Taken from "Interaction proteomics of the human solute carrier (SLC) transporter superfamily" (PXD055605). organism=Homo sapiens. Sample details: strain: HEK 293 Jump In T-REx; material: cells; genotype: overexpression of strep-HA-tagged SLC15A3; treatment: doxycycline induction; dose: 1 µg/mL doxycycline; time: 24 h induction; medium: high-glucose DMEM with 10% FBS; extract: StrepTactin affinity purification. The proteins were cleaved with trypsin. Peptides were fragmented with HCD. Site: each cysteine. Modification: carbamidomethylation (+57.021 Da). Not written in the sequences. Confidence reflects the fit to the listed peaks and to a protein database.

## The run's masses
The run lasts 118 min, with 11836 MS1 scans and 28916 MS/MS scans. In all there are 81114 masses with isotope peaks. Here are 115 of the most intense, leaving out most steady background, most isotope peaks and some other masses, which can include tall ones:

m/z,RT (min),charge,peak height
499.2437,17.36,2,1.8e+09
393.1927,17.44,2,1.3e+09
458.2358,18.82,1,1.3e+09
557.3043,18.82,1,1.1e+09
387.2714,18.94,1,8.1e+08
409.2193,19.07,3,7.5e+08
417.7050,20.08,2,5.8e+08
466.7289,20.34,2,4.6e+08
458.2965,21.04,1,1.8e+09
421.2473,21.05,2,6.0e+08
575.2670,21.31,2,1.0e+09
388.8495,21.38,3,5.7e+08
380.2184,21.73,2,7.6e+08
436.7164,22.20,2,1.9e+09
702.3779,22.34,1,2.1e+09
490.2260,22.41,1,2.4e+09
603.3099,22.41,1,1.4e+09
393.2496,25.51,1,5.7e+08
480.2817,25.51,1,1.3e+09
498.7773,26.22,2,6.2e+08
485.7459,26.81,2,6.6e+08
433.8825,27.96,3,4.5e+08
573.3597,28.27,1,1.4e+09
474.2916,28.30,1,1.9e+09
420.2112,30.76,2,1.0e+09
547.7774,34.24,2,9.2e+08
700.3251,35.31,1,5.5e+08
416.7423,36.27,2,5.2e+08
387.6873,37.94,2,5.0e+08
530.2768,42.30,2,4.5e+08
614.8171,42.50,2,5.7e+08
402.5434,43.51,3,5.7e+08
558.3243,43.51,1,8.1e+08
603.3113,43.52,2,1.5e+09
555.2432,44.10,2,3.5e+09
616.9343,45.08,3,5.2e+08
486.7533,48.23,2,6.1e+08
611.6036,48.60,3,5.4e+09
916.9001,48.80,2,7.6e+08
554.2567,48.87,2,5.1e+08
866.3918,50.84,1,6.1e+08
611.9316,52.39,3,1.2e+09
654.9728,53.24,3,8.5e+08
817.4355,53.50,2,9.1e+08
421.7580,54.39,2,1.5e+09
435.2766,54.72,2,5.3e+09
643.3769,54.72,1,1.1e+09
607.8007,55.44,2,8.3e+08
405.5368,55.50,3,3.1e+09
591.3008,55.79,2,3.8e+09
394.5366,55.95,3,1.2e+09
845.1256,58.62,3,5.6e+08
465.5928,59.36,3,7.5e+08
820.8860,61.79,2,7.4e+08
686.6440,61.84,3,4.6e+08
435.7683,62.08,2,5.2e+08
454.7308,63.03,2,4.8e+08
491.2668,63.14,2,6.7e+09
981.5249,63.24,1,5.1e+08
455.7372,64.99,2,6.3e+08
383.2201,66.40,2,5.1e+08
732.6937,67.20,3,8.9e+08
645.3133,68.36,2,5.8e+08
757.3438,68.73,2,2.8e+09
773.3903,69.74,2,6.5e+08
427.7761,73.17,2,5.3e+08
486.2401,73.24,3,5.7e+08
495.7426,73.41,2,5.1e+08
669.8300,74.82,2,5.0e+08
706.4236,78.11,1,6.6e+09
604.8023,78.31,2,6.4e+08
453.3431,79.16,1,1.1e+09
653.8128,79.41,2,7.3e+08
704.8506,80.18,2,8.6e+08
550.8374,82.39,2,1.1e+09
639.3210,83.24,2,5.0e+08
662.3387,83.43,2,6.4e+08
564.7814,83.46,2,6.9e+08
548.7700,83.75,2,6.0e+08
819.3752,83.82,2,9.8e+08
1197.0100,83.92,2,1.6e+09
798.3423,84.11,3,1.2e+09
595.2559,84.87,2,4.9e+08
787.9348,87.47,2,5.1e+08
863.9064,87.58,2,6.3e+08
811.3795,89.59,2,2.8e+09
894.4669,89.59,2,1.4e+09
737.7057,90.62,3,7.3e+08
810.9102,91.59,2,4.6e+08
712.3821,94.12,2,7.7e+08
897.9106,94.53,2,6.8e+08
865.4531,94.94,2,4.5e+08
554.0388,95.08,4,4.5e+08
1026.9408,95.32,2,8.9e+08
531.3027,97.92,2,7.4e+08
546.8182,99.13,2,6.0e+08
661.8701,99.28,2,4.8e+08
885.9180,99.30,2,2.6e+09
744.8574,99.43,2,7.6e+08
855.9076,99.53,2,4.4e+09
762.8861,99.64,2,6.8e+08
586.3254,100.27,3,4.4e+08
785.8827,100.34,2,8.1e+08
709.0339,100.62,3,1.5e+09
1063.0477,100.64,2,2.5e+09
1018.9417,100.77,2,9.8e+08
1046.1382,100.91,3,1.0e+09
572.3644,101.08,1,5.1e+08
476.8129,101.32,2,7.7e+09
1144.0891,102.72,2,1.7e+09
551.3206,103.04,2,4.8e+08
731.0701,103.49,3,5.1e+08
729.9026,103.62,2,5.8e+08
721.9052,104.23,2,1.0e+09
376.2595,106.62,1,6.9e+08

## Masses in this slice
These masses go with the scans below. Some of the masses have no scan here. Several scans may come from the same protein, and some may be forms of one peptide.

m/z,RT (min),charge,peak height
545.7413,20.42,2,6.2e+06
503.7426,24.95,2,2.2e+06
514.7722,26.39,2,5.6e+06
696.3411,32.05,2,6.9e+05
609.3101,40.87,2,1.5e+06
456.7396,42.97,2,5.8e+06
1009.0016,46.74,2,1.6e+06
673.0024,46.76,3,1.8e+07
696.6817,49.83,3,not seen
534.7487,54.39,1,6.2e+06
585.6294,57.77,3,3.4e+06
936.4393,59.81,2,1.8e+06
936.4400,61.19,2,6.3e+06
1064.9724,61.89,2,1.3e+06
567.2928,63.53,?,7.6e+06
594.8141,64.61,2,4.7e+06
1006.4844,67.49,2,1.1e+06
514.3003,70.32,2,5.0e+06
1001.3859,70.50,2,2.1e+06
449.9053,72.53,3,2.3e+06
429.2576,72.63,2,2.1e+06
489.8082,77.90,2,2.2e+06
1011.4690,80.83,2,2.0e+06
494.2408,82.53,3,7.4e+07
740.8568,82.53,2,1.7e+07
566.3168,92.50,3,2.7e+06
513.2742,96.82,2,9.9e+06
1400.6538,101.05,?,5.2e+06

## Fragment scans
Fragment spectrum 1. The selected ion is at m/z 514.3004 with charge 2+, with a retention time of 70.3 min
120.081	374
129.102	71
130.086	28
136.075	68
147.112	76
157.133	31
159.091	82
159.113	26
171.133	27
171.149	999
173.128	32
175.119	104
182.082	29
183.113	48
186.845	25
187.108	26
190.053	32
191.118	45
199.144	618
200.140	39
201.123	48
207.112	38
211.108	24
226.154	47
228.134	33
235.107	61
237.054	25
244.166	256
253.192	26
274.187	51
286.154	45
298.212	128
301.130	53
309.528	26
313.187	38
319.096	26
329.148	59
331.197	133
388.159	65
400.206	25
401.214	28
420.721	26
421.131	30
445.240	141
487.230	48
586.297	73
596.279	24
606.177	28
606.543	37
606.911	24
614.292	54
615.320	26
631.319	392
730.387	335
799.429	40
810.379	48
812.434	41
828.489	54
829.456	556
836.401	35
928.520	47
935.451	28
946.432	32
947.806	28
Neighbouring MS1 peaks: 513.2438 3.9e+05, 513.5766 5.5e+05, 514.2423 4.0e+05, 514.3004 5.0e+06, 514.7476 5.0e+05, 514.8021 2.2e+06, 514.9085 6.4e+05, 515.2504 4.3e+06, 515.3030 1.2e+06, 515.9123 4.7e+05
Peptide: VVVVWNSPK
Estimated probability: 99%
Fragment annotation: 129.102 [y1-H2O], 130.086 [y1-NH3], 147.112 [y1], 159.091 [Imm-W], 171.149 [a2], 199.144 [b2], 226.154 [y2-H2O], 244.166 [y2], 286.154 [int VW], 298.212 [b3], 301.130 [int WN], 313.187 [y3-H2O], 331.197 [y3], 388.159 [int WNS], 445.240 [y4], 487.230 [int VWNS], 614.292 [y5-NH3], 631.319 [y5], 730.387 [y6], 812.434 [y7-NH3], 829.456 [y7], 928.520 [y8]

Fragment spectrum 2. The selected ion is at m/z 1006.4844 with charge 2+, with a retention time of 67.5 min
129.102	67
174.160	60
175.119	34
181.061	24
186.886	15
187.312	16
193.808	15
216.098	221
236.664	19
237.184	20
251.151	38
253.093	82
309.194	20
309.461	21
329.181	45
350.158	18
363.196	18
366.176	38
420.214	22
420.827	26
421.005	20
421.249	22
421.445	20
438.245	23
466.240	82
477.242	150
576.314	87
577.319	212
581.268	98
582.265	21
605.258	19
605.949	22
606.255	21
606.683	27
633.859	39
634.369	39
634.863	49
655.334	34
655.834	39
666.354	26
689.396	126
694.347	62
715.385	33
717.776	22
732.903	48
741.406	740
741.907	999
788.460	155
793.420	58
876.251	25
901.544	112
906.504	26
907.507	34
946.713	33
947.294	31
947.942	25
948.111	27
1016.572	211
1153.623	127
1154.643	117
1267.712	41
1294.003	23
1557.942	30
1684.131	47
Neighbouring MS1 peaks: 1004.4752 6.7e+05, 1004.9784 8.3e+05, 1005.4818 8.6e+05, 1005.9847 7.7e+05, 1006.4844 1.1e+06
Peptide: no peptide assigned

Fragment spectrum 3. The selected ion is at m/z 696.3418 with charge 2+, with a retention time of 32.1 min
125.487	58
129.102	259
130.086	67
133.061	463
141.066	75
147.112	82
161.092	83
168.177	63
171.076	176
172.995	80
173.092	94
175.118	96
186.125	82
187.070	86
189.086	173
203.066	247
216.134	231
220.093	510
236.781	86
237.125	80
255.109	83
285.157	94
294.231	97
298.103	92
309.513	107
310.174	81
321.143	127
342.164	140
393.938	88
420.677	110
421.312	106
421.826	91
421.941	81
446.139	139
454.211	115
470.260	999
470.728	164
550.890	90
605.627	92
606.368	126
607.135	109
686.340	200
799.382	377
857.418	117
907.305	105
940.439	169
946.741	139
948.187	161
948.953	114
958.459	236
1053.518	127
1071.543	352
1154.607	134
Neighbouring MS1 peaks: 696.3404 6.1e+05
Peptide: KGTENGVNGTLTSN
Estimated probability: 99%
Fragment annotation: 133.061 [y1], 186.125 [b2], 203.066 [y2-NH3], 220.093 [y2], 321.143 [y3], 470.728 [b10-H2O 2+], 686.340 [b7], 857.418 [b9], 940.439 [b10-H2O], 958.459 [b10], 1053.518 [b11-H2O], 1071.543 [b11]

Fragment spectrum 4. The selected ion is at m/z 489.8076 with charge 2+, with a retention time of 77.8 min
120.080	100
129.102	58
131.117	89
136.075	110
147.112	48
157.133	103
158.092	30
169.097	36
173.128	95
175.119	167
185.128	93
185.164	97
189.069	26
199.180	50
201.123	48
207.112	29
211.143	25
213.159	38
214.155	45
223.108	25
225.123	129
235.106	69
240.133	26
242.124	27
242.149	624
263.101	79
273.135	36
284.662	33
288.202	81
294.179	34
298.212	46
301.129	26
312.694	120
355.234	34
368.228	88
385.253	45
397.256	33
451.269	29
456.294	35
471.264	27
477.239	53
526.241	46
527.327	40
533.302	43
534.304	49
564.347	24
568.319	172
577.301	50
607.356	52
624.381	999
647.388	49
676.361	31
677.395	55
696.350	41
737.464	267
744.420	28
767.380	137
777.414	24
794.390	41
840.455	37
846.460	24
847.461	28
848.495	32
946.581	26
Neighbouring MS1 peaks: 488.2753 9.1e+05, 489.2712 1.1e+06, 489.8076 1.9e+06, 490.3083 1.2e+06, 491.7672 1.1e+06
Peptide: IQIPAAPIR
Estimated probability: 99%
Fragment annotation: 158.092 [y1-NH3], 169.097 [int PA], 175.119 [y1], 211.143 [int IP], 214.155 [a2], 225.123 [b2-NH3], 240.133 [int PAA], 242.149 [b2], 288.202 [y2], 312.694 [y6 2+], 355.234 [b3], 368.228 [y3-NH3], 385.253 [y3], 456.294 [y4], 527.327 [y5], 607.356 [y6-NH3], 624.381 [y6], 737.464 [y7], 848.495 [y8-NH3]

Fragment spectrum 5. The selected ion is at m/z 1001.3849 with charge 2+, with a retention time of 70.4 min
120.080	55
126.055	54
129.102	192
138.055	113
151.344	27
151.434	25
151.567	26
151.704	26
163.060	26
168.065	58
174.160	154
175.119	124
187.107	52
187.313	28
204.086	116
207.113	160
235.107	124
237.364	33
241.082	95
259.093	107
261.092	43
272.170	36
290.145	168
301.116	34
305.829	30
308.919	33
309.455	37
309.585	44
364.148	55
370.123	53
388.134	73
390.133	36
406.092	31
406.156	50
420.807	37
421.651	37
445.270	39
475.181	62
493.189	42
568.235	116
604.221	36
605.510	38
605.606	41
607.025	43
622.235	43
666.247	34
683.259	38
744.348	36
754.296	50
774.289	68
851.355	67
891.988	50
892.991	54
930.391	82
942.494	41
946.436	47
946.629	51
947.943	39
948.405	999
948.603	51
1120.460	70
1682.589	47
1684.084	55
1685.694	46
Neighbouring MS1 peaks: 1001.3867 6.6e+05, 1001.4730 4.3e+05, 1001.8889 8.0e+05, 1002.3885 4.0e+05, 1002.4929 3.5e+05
Peptide: SFEEEMEGDPPADYDDR
Estimated probability: 99%
Fragment annotation: 120.080 [Imm-F], 175.119 [y1], 207.113 [a2], 235.107 [b2], 241.082 [int EE-H2O], 259.093 [int EE], 261.092 [int EM], 290.145 [y2], 364.148 [b3], 370.123 [int EEE-H2O], 388.134 [int EEE], 390.133 [int EEM], 475.181 [b4-H2O], 493.189 [b4], 568.235 [y4], 604.221 [b5-H2O], 622.235 [b5], 683.259 [y5], 754.296 [y6], 851.355 [y7], 930.391 [y8-H2O], 948.405 [y8], 1120.460 [y10]

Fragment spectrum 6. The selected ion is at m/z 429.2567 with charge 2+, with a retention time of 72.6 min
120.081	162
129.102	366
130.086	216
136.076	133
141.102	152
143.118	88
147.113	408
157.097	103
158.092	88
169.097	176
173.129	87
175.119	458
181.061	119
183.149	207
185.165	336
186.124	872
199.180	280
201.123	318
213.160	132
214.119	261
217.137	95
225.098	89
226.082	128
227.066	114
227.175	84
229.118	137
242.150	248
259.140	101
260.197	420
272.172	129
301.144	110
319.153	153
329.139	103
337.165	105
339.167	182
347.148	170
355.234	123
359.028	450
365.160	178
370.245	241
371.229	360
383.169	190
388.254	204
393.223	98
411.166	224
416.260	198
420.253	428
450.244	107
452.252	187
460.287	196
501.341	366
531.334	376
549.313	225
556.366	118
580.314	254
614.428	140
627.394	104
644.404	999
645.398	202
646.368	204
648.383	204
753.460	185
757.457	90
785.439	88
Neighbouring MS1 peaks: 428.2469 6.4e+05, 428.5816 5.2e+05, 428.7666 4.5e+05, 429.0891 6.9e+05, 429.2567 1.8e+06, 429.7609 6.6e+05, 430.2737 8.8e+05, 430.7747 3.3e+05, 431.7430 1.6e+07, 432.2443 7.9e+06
Peptide: QDLLQLK
Estimated probability: 99%
Fragment annotation: 129.102 [y1-H2O], 130.086 [y1-NH3], 147.113 [y1], 226.082 [b2-H2O], 227.066 [b2-NH3], 260.197 [y2], 339.167 [b3-H2O], 355.234 [int LLQ], 370.245 [y3-H2O], 371.229 [y3-NH3], 388.254 [y3], 420.253 [precursor-H2O 2+], 452.252 [b4-H2O], 501.341 [y4], 580.314 [b5-H2O], 614.428 [y5]

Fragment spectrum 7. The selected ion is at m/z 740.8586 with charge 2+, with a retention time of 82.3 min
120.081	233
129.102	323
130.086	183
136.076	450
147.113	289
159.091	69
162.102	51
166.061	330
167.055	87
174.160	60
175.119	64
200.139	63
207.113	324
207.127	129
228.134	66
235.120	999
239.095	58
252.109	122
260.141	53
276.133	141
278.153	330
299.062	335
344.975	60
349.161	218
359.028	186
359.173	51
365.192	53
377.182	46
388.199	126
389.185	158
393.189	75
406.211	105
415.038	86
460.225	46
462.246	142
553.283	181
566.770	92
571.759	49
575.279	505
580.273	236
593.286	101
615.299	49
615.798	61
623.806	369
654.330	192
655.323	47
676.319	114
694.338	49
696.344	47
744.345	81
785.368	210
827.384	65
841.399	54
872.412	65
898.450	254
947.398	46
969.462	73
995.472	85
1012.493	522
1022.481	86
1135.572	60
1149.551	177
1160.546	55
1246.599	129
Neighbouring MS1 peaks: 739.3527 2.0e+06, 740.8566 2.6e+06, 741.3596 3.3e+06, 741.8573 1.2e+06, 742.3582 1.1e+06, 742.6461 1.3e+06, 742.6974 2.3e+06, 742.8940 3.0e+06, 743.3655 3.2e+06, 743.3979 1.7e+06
Peptide: AYPHNLMTFQMK
Estimated probability: 99%
Fragment annotation: 120.081 [Imm-F], 129.102 [y1-H2O], 130.086 [y1-NH3], 136.076 [Imm-Y], 147.113 [y1], 200.139 [int NL-CO], 207.113 [a2], 228.134 [int NL], 235.120 [int PH], 252.109 [int HN], 260.141 [y2-H2O], 276.133 [int FQ], 278.153 [y2], 349.161 [int PHN], 359.173 [int NLM], 365.192 [int HNL], 377.182 [int TFQ], 388.199 [y3-H2O], 389.185 [y3-NH3], 393.189 [y6 2+], 406.211 [y3], 462.246 [int PHNL], 553.283 [y4], 566.770 [y9-NH3 2+], 575.279 [y9 2+], 593.286 [int PHNLM], 615.299 [y10-NH3 2+], 615.798 [y10-NH3 2+ 13C], 623.806 [y10 2+], 654.330 [y5], 694.338 [int PHNLMT], 696.344 [b6], 785.368 [y6], 827.384 [b7], 898.450 [y7], 995.472 [y8-NH3], 1012.493 [y8], 1149.551 [y9], 1246.599 [y10]

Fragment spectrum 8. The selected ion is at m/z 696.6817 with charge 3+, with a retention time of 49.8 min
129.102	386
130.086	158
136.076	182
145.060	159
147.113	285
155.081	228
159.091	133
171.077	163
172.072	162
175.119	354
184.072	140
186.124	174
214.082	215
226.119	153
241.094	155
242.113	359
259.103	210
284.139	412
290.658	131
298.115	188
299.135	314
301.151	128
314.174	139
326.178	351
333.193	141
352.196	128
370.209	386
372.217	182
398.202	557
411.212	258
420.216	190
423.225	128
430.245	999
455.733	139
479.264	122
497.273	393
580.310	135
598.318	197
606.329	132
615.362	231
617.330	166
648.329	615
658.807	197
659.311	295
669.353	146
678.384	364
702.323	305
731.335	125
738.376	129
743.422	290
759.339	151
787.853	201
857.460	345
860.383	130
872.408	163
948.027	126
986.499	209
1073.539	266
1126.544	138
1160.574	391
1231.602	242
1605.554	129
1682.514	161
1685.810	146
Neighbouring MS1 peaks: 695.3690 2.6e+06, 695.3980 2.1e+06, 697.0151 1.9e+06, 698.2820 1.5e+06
Peptide: PGSGVVTASTASSENGAGKPWK
Estimated probability: 99%
Fragment annotation: 129.102 [y1-H2O], 130.086 [y1-NH3], 145.060 [int GS], 147.113 [y1], 155.081 [b2], 159.091 [Imm-W], 172.072 [int NG], 186.124 [int GK], 242.113 [b3], 284.139 [int PW], 299.135 [b4], 301.151 [int GSGV], 333.193 [y2], 370.209 [a5], 372.217 [y7 2+], 398.202 [b5], 430.245 [y3], 479.264 [b6-H2O], 497.273 [b6], 580.310 [b7-H2O], 598.318 [b7], 615.362 [y5], 669.353 [b8], 738.376 [b9-H2O], 743.422 [y7], 857.460 [y8], 986.499 [y9], 1073.539 [y10], 1160.574 [y11]

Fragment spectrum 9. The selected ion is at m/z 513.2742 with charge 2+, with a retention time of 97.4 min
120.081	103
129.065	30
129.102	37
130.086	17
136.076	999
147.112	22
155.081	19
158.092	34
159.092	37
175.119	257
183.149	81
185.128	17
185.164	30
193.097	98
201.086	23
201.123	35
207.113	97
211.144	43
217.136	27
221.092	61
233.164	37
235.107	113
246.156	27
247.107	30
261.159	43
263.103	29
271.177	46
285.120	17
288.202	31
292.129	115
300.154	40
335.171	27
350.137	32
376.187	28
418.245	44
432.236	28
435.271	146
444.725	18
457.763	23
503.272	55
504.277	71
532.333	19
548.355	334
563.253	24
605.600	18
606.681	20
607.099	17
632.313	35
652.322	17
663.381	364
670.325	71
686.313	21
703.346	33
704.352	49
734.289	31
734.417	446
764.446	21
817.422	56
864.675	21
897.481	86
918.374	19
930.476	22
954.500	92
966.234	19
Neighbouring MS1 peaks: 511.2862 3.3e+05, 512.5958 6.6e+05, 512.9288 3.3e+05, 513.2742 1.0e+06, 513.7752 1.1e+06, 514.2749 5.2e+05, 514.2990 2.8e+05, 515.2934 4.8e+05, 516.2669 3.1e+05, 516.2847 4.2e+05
Peptide: QDYALFLR
Estimated probability: 80%
Lower-ranked matches: QYDALFLR (prob. 15%)
These differ by one swap of neighbours.
Fragment annotation for the leading candidate: 120.081 [Imm-F], 136.076 [Imm-Y], 158.092 [y1-NH3], 175.119 [y1], 185.128 [int AL], 207.113 [int YA-CO], 233.164 [int LF-CO], 235.107 [int YA], 261.159 [int LF], 271.177 [y2-NH3], 288.202 [y2], 350.137 [int DYA], 418.245 [y3-NH3], 435.271 [y3], 548.355 [y4], 897.481 [y7]

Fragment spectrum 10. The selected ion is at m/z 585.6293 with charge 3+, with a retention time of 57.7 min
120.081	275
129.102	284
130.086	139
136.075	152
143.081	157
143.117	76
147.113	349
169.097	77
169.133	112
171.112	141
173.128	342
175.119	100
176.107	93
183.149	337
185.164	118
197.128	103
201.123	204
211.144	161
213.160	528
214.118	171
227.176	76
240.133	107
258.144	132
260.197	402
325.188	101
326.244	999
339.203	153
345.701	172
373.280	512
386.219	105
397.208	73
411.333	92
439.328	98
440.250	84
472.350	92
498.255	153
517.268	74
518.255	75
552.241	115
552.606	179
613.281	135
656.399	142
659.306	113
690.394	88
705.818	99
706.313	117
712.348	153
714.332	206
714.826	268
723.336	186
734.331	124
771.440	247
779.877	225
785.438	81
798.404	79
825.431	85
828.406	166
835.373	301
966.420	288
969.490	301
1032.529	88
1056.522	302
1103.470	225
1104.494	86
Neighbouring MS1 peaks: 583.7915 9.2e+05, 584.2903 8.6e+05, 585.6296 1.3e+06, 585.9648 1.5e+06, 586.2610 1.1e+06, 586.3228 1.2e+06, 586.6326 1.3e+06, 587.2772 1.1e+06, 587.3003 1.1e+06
Peptide: VPLQTLHMTSENQEK
Estimated probability: 99%
Fragment annotation: 129.102 [y1-H2O], 130.086 [y1-NH3], 147.113 [y1], 169.133 [a2], 197.128 [b2], 258.144 [y2-H2O], 339.203 [int PLQ], 440.250 [int PLQT], 518.255 [y4], 552.241 [y9 2+], 552.606 [y14 3+], 659.306 [y11 2+], 690.394 [int PLQTLH], 714.332 [y12-H2O 2+], 714.826 [y12-NH3 2+], 723.336 [y12 2+], 734.331 [y6], 771.440 [b7-H2O], 779.877 [y13 2+], 828.406 [y14 2+], 835.373 [y7], 966.420 [y8], 1103.470 [y9]

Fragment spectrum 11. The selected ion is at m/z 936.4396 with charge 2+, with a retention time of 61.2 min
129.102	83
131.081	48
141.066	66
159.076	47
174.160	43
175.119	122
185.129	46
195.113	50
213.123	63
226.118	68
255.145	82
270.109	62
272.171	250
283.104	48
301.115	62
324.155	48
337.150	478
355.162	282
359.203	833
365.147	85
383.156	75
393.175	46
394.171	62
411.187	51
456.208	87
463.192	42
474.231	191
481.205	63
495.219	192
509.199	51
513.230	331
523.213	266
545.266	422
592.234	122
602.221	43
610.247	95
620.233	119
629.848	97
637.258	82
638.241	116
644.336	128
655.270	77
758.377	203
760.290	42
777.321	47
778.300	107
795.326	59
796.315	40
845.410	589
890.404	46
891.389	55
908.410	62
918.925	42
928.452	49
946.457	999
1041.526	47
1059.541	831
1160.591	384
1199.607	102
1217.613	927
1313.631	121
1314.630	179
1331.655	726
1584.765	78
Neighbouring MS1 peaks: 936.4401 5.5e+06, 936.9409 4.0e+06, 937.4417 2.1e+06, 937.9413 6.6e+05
Peptide: GTEN[-17.0265]GVNGTLTSNVADSPR
Estimated probability: 70%
Fragment annotation: 131.081 [a2], 141.066 [b2-H2O], 159.076 [b2], 175.119 [y1], 255.145 [y2-NH3], 270.109 [b3-H2O], 272.171 [y2], 359.203 [y3], 383.156 [int EN[-17.0265]GV], 474.231 [y4], 523.213 [b6-H2O], 545.266 [y5], 637.258 [b7-H2O], 638.241 [b7-NH3], 644.336 [y6], 655.270 [b7], 758.377 [y7], 795.326 [b9-H2O], 796.315 [b9-NH3], 845.410 [y8], 908.410 [b10-H2O], 928.452 [y9-H2O], 946.457 [y9], 1041.526 [y10-H2O], 1059.541 [y10], 1160.591 [y11], 1199.607 [y12-H2O], 1217.613 [y12], 1314.630 [y13-NH3], 1331.655 [y13], 1584.765 [y16]

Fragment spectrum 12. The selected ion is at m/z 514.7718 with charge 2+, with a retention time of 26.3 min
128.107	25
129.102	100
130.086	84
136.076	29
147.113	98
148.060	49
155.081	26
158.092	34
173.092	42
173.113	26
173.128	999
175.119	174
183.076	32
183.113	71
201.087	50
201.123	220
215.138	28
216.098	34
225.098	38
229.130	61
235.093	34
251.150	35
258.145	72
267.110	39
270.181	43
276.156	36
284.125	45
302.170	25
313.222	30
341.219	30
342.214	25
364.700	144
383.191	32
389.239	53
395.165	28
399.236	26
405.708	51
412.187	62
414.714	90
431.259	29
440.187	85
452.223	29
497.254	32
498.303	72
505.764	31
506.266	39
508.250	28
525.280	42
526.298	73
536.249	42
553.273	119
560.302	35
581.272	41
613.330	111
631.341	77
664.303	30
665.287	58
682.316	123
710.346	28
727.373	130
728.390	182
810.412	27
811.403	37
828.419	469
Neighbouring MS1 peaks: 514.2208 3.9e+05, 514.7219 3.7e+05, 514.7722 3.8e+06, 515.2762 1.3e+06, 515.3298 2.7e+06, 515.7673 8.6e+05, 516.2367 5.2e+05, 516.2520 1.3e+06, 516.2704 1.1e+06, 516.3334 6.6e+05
Peptide: SLTNSHLEK
Estimated probability: 99%
Fragment annotation: 129.102 [y1-H2O], 130.086 [y1-NH3], 147.113 [y1], 173.128 [a2], 183.113 [b2-H2O], 201.123 [b2], 215.138 [int LT], 216.098 [int TN], 225.098 [int SH], 251.150 [int HL], 258.145 [y2-H2O], 276.156 [y2], 302.170 [b3], 389.239 [y3], 405.708 [y7-H2O 2+], 414.714 [y7 2+], 440.187 [int TNSH], 452.223 [int NSHL], 505.764 [precursor-H2O 2+], 506.266 [precursor-H2O 2+ 13C], 526.298 [y4], 613.330 [y5], 710.346 [y6-NH3], 727.373 [y6], 810.412 [y7-H2O], 828.419 [y7]

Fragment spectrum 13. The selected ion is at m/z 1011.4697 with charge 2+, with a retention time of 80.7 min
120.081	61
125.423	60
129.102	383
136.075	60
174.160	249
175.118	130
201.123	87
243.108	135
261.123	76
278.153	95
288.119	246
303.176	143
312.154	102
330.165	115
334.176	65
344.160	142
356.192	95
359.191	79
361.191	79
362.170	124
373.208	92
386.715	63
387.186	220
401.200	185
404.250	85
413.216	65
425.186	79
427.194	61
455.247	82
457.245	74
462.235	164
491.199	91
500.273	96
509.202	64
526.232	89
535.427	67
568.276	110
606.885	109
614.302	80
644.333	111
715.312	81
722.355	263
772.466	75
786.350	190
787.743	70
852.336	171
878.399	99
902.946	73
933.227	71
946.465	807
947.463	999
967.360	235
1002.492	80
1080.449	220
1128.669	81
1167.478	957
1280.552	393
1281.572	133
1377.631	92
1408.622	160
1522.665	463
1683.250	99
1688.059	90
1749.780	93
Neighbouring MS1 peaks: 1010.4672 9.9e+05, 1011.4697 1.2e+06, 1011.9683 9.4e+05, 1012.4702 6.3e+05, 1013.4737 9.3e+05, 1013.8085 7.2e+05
Peptide: ISEAVNQISLDECMEQR
Estimated probability: 99%
Fragment annotation: 175.118 [y1], 201.123 [b2], 288.119 [int SEA], 303.176 [y2], 312.154 [b3-H2O], 330.165 [b3], 356.192 [int NQI], 373.208 [a4], 387.186 [int SEAV], 401.200 [b4], 413.216 [int AVNQ], 500.273 [b5], 852.336 [y6], 967.360 [y7], 1080.449 [y8], 1167.478 [y9], 1280.552 [y10], 1408.622 [y11], 1522.665 [y12]

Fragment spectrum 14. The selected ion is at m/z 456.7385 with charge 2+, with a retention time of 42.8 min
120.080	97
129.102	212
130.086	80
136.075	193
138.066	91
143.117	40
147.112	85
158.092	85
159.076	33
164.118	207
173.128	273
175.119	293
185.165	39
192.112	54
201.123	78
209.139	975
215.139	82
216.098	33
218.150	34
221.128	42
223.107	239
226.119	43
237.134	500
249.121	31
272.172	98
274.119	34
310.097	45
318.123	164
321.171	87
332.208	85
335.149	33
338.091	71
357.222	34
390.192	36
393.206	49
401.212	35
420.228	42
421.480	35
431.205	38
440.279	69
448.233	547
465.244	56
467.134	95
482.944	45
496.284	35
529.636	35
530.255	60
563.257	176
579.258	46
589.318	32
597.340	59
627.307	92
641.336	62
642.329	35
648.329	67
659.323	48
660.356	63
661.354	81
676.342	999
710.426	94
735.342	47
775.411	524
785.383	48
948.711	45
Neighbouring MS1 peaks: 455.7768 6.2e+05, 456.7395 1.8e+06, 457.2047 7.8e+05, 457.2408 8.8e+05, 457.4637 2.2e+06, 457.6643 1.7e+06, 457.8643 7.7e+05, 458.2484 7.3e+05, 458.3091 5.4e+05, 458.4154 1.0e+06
Peptide: HVLDLCR
Estimated probability: 99%
Fragment annotation: 158.092 [y1-NH3], 175.119 [y1], 209.139 [a2], 237.134 [b2], 274.119 [int LC], 318.123 [y2-NH3], 332.208 [b3-H2O], 335.149 [y2], 431.205 [y3-NH3], 448.233 [y3], 465.244 [b4], 563.257 [y4], 659.323 [y5-NH3], 676.342 [y5], 775.411 [y6]

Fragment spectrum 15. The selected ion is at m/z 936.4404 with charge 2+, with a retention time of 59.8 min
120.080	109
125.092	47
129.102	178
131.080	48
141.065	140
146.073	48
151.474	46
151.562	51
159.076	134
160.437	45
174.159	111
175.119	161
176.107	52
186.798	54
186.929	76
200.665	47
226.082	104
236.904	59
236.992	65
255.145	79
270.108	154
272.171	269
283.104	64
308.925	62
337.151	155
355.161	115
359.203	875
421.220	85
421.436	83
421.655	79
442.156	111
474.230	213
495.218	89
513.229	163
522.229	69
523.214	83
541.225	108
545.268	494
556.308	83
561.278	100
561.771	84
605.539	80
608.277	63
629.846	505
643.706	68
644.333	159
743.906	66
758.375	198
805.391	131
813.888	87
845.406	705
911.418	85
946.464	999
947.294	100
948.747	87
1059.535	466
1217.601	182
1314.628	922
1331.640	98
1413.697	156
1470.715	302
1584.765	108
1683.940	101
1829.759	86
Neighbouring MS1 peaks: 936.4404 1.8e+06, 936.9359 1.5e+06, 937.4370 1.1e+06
Peptide: GTENGVN[-17.0265]GTLTSNVADSPR
Estimated probability: 65%
Fragment annotation: 131.080 [a2], 141.065 [b2-H2O], 159.076 [b2], 175.119 [y1], 255.145 [y2-NH3], 270.108 [b3-H2O], 272.171 [y2], 355.161 [int VN[-17.0265]GT], 359.203 [y3], 442.156 [b5-NH3], 474.230 [y4], 541.225 [b6-NH3], 545.268 [y5], 644.333 [y6], 758.375 [y7], 845.406 [y8], 946.464 [y9], 1059.535 [y10], 1217.601 [y12], 1314.628 [y13], 1413.697 [y14], 1470.715 [y15], 1584.765 [y16]

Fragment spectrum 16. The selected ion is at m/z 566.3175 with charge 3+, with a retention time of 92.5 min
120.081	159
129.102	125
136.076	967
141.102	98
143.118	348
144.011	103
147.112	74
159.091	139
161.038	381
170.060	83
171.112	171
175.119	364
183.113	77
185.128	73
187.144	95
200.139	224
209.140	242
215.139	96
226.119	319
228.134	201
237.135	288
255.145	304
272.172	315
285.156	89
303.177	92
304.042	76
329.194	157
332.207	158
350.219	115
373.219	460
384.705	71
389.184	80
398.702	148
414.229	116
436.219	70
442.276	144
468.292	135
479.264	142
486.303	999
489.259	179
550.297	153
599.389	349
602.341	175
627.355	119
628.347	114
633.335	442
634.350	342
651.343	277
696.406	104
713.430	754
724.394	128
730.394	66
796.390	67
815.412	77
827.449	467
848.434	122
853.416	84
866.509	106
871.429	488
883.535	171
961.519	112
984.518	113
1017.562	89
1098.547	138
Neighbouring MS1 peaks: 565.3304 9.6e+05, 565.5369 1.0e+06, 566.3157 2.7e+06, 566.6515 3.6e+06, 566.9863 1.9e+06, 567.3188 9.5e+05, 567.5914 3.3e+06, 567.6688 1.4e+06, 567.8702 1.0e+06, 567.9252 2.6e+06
Peptide: HVLEATYGINIITPR
Estimated probability: 99%
Fragment annotation: 136.076 [Imm-Y], 143.118 [int GI-CO], 171.112 [int GI], 175.119 [y1], 187.144 [int IT-CO], 200.139 [int IN-CO], 209.140 [a2], 215.139 [int IT], 228.134 [int IN], 237.135 [b2], 255.145 [y2-NH3], 272.172 [y2], 285.156 [int GIN], 332.207 [b3-H2O], 350.219 [b3], 373.219 [y3], 398.702 [b7-H2O 2+], 436.219 [b8 2+], 442.276 [y8 2+], 468.292 [y4-H2O], 479.264 [b4], 486.303 [y4], 550.297 [b5], 599.389 [y5], 633.335 [b6-H2O], 651.343 [b6], 696.406 [y6-NH3], 713.430 [y6], 796.390 [b7-H2O], 853.416 [b8-H2O], 866.509 [y8-NH3], 871.429 [b8], 883.535 [y8], 984.518 [b9], 1098.547 [b10]

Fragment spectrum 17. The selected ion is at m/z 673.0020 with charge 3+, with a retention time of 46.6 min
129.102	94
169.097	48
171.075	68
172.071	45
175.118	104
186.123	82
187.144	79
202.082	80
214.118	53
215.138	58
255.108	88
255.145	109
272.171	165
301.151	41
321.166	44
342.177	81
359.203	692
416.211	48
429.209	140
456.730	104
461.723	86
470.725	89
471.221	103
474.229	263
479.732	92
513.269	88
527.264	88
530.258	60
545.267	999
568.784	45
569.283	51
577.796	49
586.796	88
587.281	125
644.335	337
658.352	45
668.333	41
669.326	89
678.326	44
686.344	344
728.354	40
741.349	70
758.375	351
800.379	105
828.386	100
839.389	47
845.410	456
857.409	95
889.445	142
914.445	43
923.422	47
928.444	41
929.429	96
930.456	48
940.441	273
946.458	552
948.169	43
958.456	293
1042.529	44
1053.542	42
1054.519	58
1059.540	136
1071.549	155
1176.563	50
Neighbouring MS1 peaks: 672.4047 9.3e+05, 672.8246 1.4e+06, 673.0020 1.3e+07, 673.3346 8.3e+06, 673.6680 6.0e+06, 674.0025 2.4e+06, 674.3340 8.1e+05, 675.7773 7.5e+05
Relative to scan 3, the neutral mass is about 625.32 Da heavier. The peaks in common include scan 3's b2, b7, b9, b10 and b11. Shifted by that mass: that scan's y1 to 758.375 (y7 here), y2 to 845.410 (y8 here), y3 to 946.458 (y9 here).
Peptide: KGTENGVNGTLTSNVADSPR
Estimated probability: 99%
Fragment annotation: 169.097 [b2-NH3], 172.071 [int NG], 175.118 [y1], 186.123 [b2], 187.144 [int TL-CO], 202.082 [int SN], 214.118 [int VN], 215.138 [int TL], 255.145 [y2-NH3], 272.171 [y2], 301.151 [int SNV], 342.177 [y3-NH3], 359.203 [y3], 416.211 [b4], 429.209 [b9 2+], 470.725 [b10-H2O 2+], 471.221 [b10-NH3 2+], 474.229 [y4], 479.732 [b10 2+], 530.258 [b5], 545.267 [y5], 577.796 [b12-H2O 2+], 586.796 [b12 2+], 587.281 [b6], 644.335 [y6], 658.352 [a7], 668.333 [b7-H2O], 678.326 [b14-H2O 2+], 686.344 [b7], 728.354 [b15-NH3 2+], 741.349 [y7-NH3], 758.375 [y7], 828.386 [y8-NH3], 845.410 [y8], 857.409 [b9], 928.444 [y9-H2O], 929.429 [y9-NH3], 930.456 [a10], 940.441 [b10-H2O], 946.458 [y9], 958.456 [b10], 1054.519 [b11-NH3], 1059.540 [y10], 1071.549 [b11]

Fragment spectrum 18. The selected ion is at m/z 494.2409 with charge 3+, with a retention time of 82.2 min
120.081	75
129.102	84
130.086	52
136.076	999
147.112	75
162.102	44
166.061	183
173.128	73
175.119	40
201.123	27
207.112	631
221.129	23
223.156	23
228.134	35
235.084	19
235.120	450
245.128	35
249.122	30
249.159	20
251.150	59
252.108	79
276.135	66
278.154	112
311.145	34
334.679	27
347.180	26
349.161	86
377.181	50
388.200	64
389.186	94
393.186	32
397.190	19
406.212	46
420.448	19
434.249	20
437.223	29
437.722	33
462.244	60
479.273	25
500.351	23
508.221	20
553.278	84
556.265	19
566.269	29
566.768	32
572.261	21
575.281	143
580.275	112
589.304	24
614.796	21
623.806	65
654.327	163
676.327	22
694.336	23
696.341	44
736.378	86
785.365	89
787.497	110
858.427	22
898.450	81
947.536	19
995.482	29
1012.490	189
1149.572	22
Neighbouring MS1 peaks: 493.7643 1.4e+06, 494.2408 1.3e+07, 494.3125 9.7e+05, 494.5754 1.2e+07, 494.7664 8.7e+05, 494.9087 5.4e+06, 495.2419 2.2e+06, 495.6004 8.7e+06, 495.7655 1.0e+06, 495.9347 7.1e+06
The same neutral mass as scan 7, at another charge and at about the same time. The peaks in common include that scan's y4, y5, y6, y6 2+, y7, y8, y9 2+ and y10 2+.
Peptide: AYPHNLMTFQMK
Estimated probability: 99%
Fragment annotation: 120.081 [Imm-F], 129.102 [y1-H2O], 130.086 [y1-NH3], 136.076 [Imm-Y], 147.112 [y1], 207.112 [a2], 221.129 [int TF-CO], 228.134 [int NL], 235.120 [int PH], 249.122 [int TF], 252.108 [int HN], 276.135 [int FQ], 278.154 [y2], 349.161 [int PHN], 377.181 [int TFQ], 388.200 [y3-H2O], 389.186 [y3-NH3], 393.186 [y6 2+], 406.212 [y3], 462.244 [int PHNL], 508.221 [int MTFQ], 553.278 [y4], 566.269 [y9-H2O 2+], 566.768 [y9-NH3 2+], 575.281 [y9 2+], 614.796 [y10-H2O 2+], 623.806 [y10 2+], 654.327 [y5], 694.336 [int PHNLMT], 696.341 [b6], 785.365 [y6], 898.450 [y7], 1012.490 [y8]

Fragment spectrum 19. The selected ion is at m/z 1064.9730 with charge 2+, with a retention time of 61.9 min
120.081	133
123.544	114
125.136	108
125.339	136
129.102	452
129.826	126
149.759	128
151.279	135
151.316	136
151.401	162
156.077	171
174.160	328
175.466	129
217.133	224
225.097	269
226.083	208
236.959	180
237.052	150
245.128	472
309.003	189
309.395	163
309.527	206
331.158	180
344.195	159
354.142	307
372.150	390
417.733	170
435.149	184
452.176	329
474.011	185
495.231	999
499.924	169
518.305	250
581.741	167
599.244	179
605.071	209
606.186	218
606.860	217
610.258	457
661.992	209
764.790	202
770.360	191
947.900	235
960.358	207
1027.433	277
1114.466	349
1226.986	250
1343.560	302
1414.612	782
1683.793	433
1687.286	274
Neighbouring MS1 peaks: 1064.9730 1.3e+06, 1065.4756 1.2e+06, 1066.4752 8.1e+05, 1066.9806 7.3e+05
Peptide: QNEPFVATQSSACVDGPANH
Estimated probability: 90%
Fragment annotation: 120.081 [Imm-F], 156.077 [y1], 217.133 [int PF-CO], 225.097 [b2-H2O], 226.083 [b2-NH3], 245.128 [int PF], 344.195 [int PFV], 354.142 [b3-H2O], 372.150 [b3], 452.176 [b4-NH3], 495.231 [y5], 599.244 [b5-NH3], 610.258 [y6], 1027.433 [y10], 1114.466 [y11], 1343.560 [y13], 1414.612 [y14]

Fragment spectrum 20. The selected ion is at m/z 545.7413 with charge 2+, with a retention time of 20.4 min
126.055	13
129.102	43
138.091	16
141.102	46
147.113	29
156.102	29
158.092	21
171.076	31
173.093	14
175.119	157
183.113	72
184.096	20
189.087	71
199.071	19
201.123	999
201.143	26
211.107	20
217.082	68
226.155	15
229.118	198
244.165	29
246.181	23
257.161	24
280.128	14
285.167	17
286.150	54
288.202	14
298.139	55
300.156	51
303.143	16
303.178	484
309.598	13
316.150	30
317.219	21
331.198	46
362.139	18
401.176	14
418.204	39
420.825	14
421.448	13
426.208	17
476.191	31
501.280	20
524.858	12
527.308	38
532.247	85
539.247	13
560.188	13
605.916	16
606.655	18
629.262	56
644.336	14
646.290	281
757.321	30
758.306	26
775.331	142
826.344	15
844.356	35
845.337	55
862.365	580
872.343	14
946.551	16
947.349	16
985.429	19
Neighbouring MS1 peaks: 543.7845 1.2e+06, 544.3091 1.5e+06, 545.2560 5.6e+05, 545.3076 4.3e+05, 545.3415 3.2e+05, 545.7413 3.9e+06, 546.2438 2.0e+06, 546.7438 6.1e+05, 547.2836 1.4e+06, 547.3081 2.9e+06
Peptide: DLSENNDQR
Estimated probability: 99%
Fragment annotation: 158.092 [y1-NH3], 175.119 [y1], 189.087 [int SE-CO], 199.071 [int SE-H2O], 201.123 [a2], 211.107 [b2-H2O], 217.082 [int SE], 229.118 [b2], 285.167 [y2-H2O], 286.150 [y2-NH3], 298.139 [b3-H2O], 303.178 [y2], 316.150 [b3], 401.176 [y3-NH3], 418.204 [y3], 532.247 [y4], 629.262 [y5-NH3], 646.290 [y5], 757.321 [y6-H2O], 758.306 [y6-NH3], 775.331 [y6], 844.356 [y7-H2O], 845.337 [y7-NH3], 862.365 [y7]

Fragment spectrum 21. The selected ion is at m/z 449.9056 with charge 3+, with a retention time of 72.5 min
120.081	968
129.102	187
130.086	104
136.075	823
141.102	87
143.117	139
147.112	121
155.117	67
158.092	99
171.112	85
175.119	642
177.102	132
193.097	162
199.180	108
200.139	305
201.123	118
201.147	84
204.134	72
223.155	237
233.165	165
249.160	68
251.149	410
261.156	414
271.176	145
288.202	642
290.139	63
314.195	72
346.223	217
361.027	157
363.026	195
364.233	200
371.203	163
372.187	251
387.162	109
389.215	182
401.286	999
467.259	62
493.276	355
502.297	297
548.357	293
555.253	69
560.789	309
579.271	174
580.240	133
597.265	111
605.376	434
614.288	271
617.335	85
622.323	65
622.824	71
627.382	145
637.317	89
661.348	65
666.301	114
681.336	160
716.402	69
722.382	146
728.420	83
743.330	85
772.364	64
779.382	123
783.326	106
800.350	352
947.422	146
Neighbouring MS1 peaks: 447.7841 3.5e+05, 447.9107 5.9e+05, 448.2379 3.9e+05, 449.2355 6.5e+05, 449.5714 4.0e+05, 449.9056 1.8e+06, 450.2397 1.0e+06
Peptide: NIRDDEGFIIR
Estimated probability: 99%
Fragment annotation: 120.081 [Imm-F], 158.092 [y1-NH3], 175.119 [y1], 200.139 [a2], 201.147 [y3 2+], 271.176 [y2-NH3], 288.202 [y2], 387.162 [int RDD], 401.286 [y3], 548.357 [y4], 560.789 [y9 2+], 597.265 [b5-NH3], 605.376 [y5], 614.288 [b5], 617.335 [y10 2+], 716.402 [y6-H2O], 743.330 [b6], 783.326 [b7-NH3], 800.350 [b7], 947.422 [b8]

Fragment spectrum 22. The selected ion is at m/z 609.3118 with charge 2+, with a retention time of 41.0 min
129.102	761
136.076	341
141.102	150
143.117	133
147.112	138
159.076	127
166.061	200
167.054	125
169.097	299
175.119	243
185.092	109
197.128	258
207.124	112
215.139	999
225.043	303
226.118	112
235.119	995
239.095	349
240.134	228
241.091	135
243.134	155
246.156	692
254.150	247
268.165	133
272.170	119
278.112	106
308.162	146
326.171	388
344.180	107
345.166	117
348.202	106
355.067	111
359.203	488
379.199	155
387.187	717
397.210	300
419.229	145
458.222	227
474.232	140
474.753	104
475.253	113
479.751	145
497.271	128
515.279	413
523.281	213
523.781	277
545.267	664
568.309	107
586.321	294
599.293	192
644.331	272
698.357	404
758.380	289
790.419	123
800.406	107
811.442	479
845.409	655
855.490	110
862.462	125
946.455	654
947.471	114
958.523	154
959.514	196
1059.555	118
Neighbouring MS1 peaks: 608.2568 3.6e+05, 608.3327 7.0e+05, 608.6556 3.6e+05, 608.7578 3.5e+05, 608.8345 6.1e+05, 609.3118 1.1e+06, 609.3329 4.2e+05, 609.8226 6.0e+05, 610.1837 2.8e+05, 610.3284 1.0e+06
Compared with scan 17, the neutral mass is about 799.38 Da lighter. The peaks in common include that scan's y1, y2, y3, y4, y5, y6, y7 and y8. Moved by the same mass: scan 17's b10 to 159.076 (b2 here).
Peptide: GTLTSNVADSPR
Estimated probability: 99%
Fragment annotation: 159.076 [b2], 175.119 [y1], 254.150 [b3-H2O], 272.170 [y2], 359.203 [y3], 474.232 [y4], 545.267 [y5], 644.331 [y6], 758.380 [y7], 845.409 [y8], 946.455 [b10]

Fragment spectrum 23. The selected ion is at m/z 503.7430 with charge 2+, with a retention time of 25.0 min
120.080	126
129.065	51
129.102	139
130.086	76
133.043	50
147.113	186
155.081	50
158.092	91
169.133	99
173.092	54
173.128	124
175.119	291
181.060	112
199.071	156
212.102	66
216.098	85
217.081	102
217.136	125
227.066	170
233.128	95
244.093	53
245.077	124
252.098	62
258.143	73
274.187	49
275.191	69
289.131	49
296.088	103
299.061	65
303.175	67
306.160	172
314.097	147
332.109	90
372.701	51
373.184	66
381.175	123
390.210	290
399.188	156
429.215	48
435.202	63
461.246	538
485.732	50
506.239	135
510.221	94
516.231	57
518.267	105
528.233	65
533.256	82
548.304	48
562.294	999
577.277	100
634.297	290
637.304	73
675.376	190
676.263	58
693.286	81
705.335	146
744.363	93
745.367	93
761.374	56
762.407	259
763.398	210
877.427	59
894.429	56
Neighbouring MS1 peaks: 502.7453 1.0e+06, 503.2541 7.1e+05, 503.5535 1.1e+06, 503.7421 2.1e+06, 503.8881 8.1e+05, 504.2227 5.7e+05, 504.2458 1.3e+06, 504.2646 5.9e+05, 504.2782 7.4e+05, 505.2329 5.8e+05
Peptide: EDSLTASQR
Estimated probability: 99%
Fragment annotation: 155.081 [int TA-H2O], 158.092 [y1-NH3], 173.092 [int TA], 175.119 [y1], 216.098 [int SQ], 217.081 [a2], 227.066 [b2-H2O], 245.077 [b2], 303.175 [y2], 314.097 [b3-H2O], 332.109 [b3], 372.701 [y7-H2O 2+], 373.184 [y3-NH3], 390.210 [y3], 461.246 [y4], 528.233 [b5-H2O], 562.294 [y5], 675.376 [y6], 762.407 [y7], 877.427 [y8]

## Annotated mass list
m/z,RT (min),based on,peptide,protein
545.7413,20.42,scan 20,DLSENNDQR,GOLM1
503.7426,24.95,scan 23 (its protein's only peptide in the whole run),EDSLTASQR,SERF1A (rests on one peptide)
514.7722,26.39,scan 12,SLTNSHLEK,SLC38A1
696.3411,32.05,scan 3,KGTENGVNGTLTSN,TRAM1
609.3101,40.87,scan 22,GTLTSNVADSPR,TRAM1
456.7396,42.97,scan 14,HVLDLCR,EXTL3
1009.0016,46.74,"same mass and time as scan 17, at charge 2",KGTENGVNGTLTSNVADSPR,TRAM1
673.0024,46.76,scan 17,KGTENGVNGTLTSNVADSPR,TRAM1
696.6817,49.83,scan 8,PGSGVVTASTASSENGAGKPWK,LSG1
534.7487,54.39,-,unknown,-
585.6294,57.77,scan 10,VPLQTLHMTSENQEK,DHX57
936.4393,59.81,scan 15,GTENGVN[-17.0265]GTLTSNVADSPR (uncertain),"TRAM1, if the peptide is right"
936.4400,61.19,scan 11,GTEN[-17.0265]GVNGTLTSNVADSPR (uncertain),"TRAM1, if the peptide is right"
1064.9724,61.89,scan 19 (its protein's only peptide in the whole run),QNEPFVATQSSACVDGPANH,KCNK1 (rests on one peptide)
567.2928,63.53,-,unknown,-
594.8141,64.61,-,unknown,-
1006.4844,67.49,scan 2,unknown,-
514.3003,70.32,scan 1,VVVVWNSPK,EXTL3
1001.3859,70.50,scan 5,SFEEEMEGDPPADYDDR,EXTL3
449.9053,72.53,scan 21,NIRDDEGFIIR,MYO6
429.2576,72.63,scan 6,QDLLQLK,EXTL3
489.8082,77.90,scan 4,IQIPAAPIR,EXTL3
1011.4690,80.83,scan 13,ISEAVNQISLDECMEQR,DHX57
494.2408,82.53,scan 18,AYPHNLMTFQMK,TRAM1
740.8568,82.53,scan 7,AYPHNLMTFQMK,TRAM1
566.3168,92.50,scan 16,HVLEATYGINIITPR,LSG1
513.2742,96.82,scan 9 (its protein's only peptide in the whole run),QDYALFLR (uncertain),"CFAP47, if the peptide is right (rests on one peptide)"
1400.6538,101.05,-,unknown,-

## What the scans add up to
- Scans 1, 4, 5, 6 and 14: 5 peptides of Exostosin-like 3 (EXTL3, O43909). These scans cover residues 78-84, 126-132, 362-378, 538-546 and 692-700 of its 919 residues.
- Scans 3, 7, 17, 18 and 22: 4 peptides of Translocating chain-associated membrane protein 1 (TRAM1, Q15629). These scans cover residues 155-166 and 348-367 of its 374 residues. Scans 11 and 15 may belong here too.
- Scans 8 and 16: 2 peptides of Large subunit GTPase 1 homolog (LSG1, Q9H089). These scans cover residues 481-495 and 617-638 of its 658 residues.
- Scans 10 and 13: 2 peptides of Putative ATP-dependent RNA helicase DHX57 (DHX57, Q6P158). These scans cover residues 96-110 and 232-248 of its 1386 residues.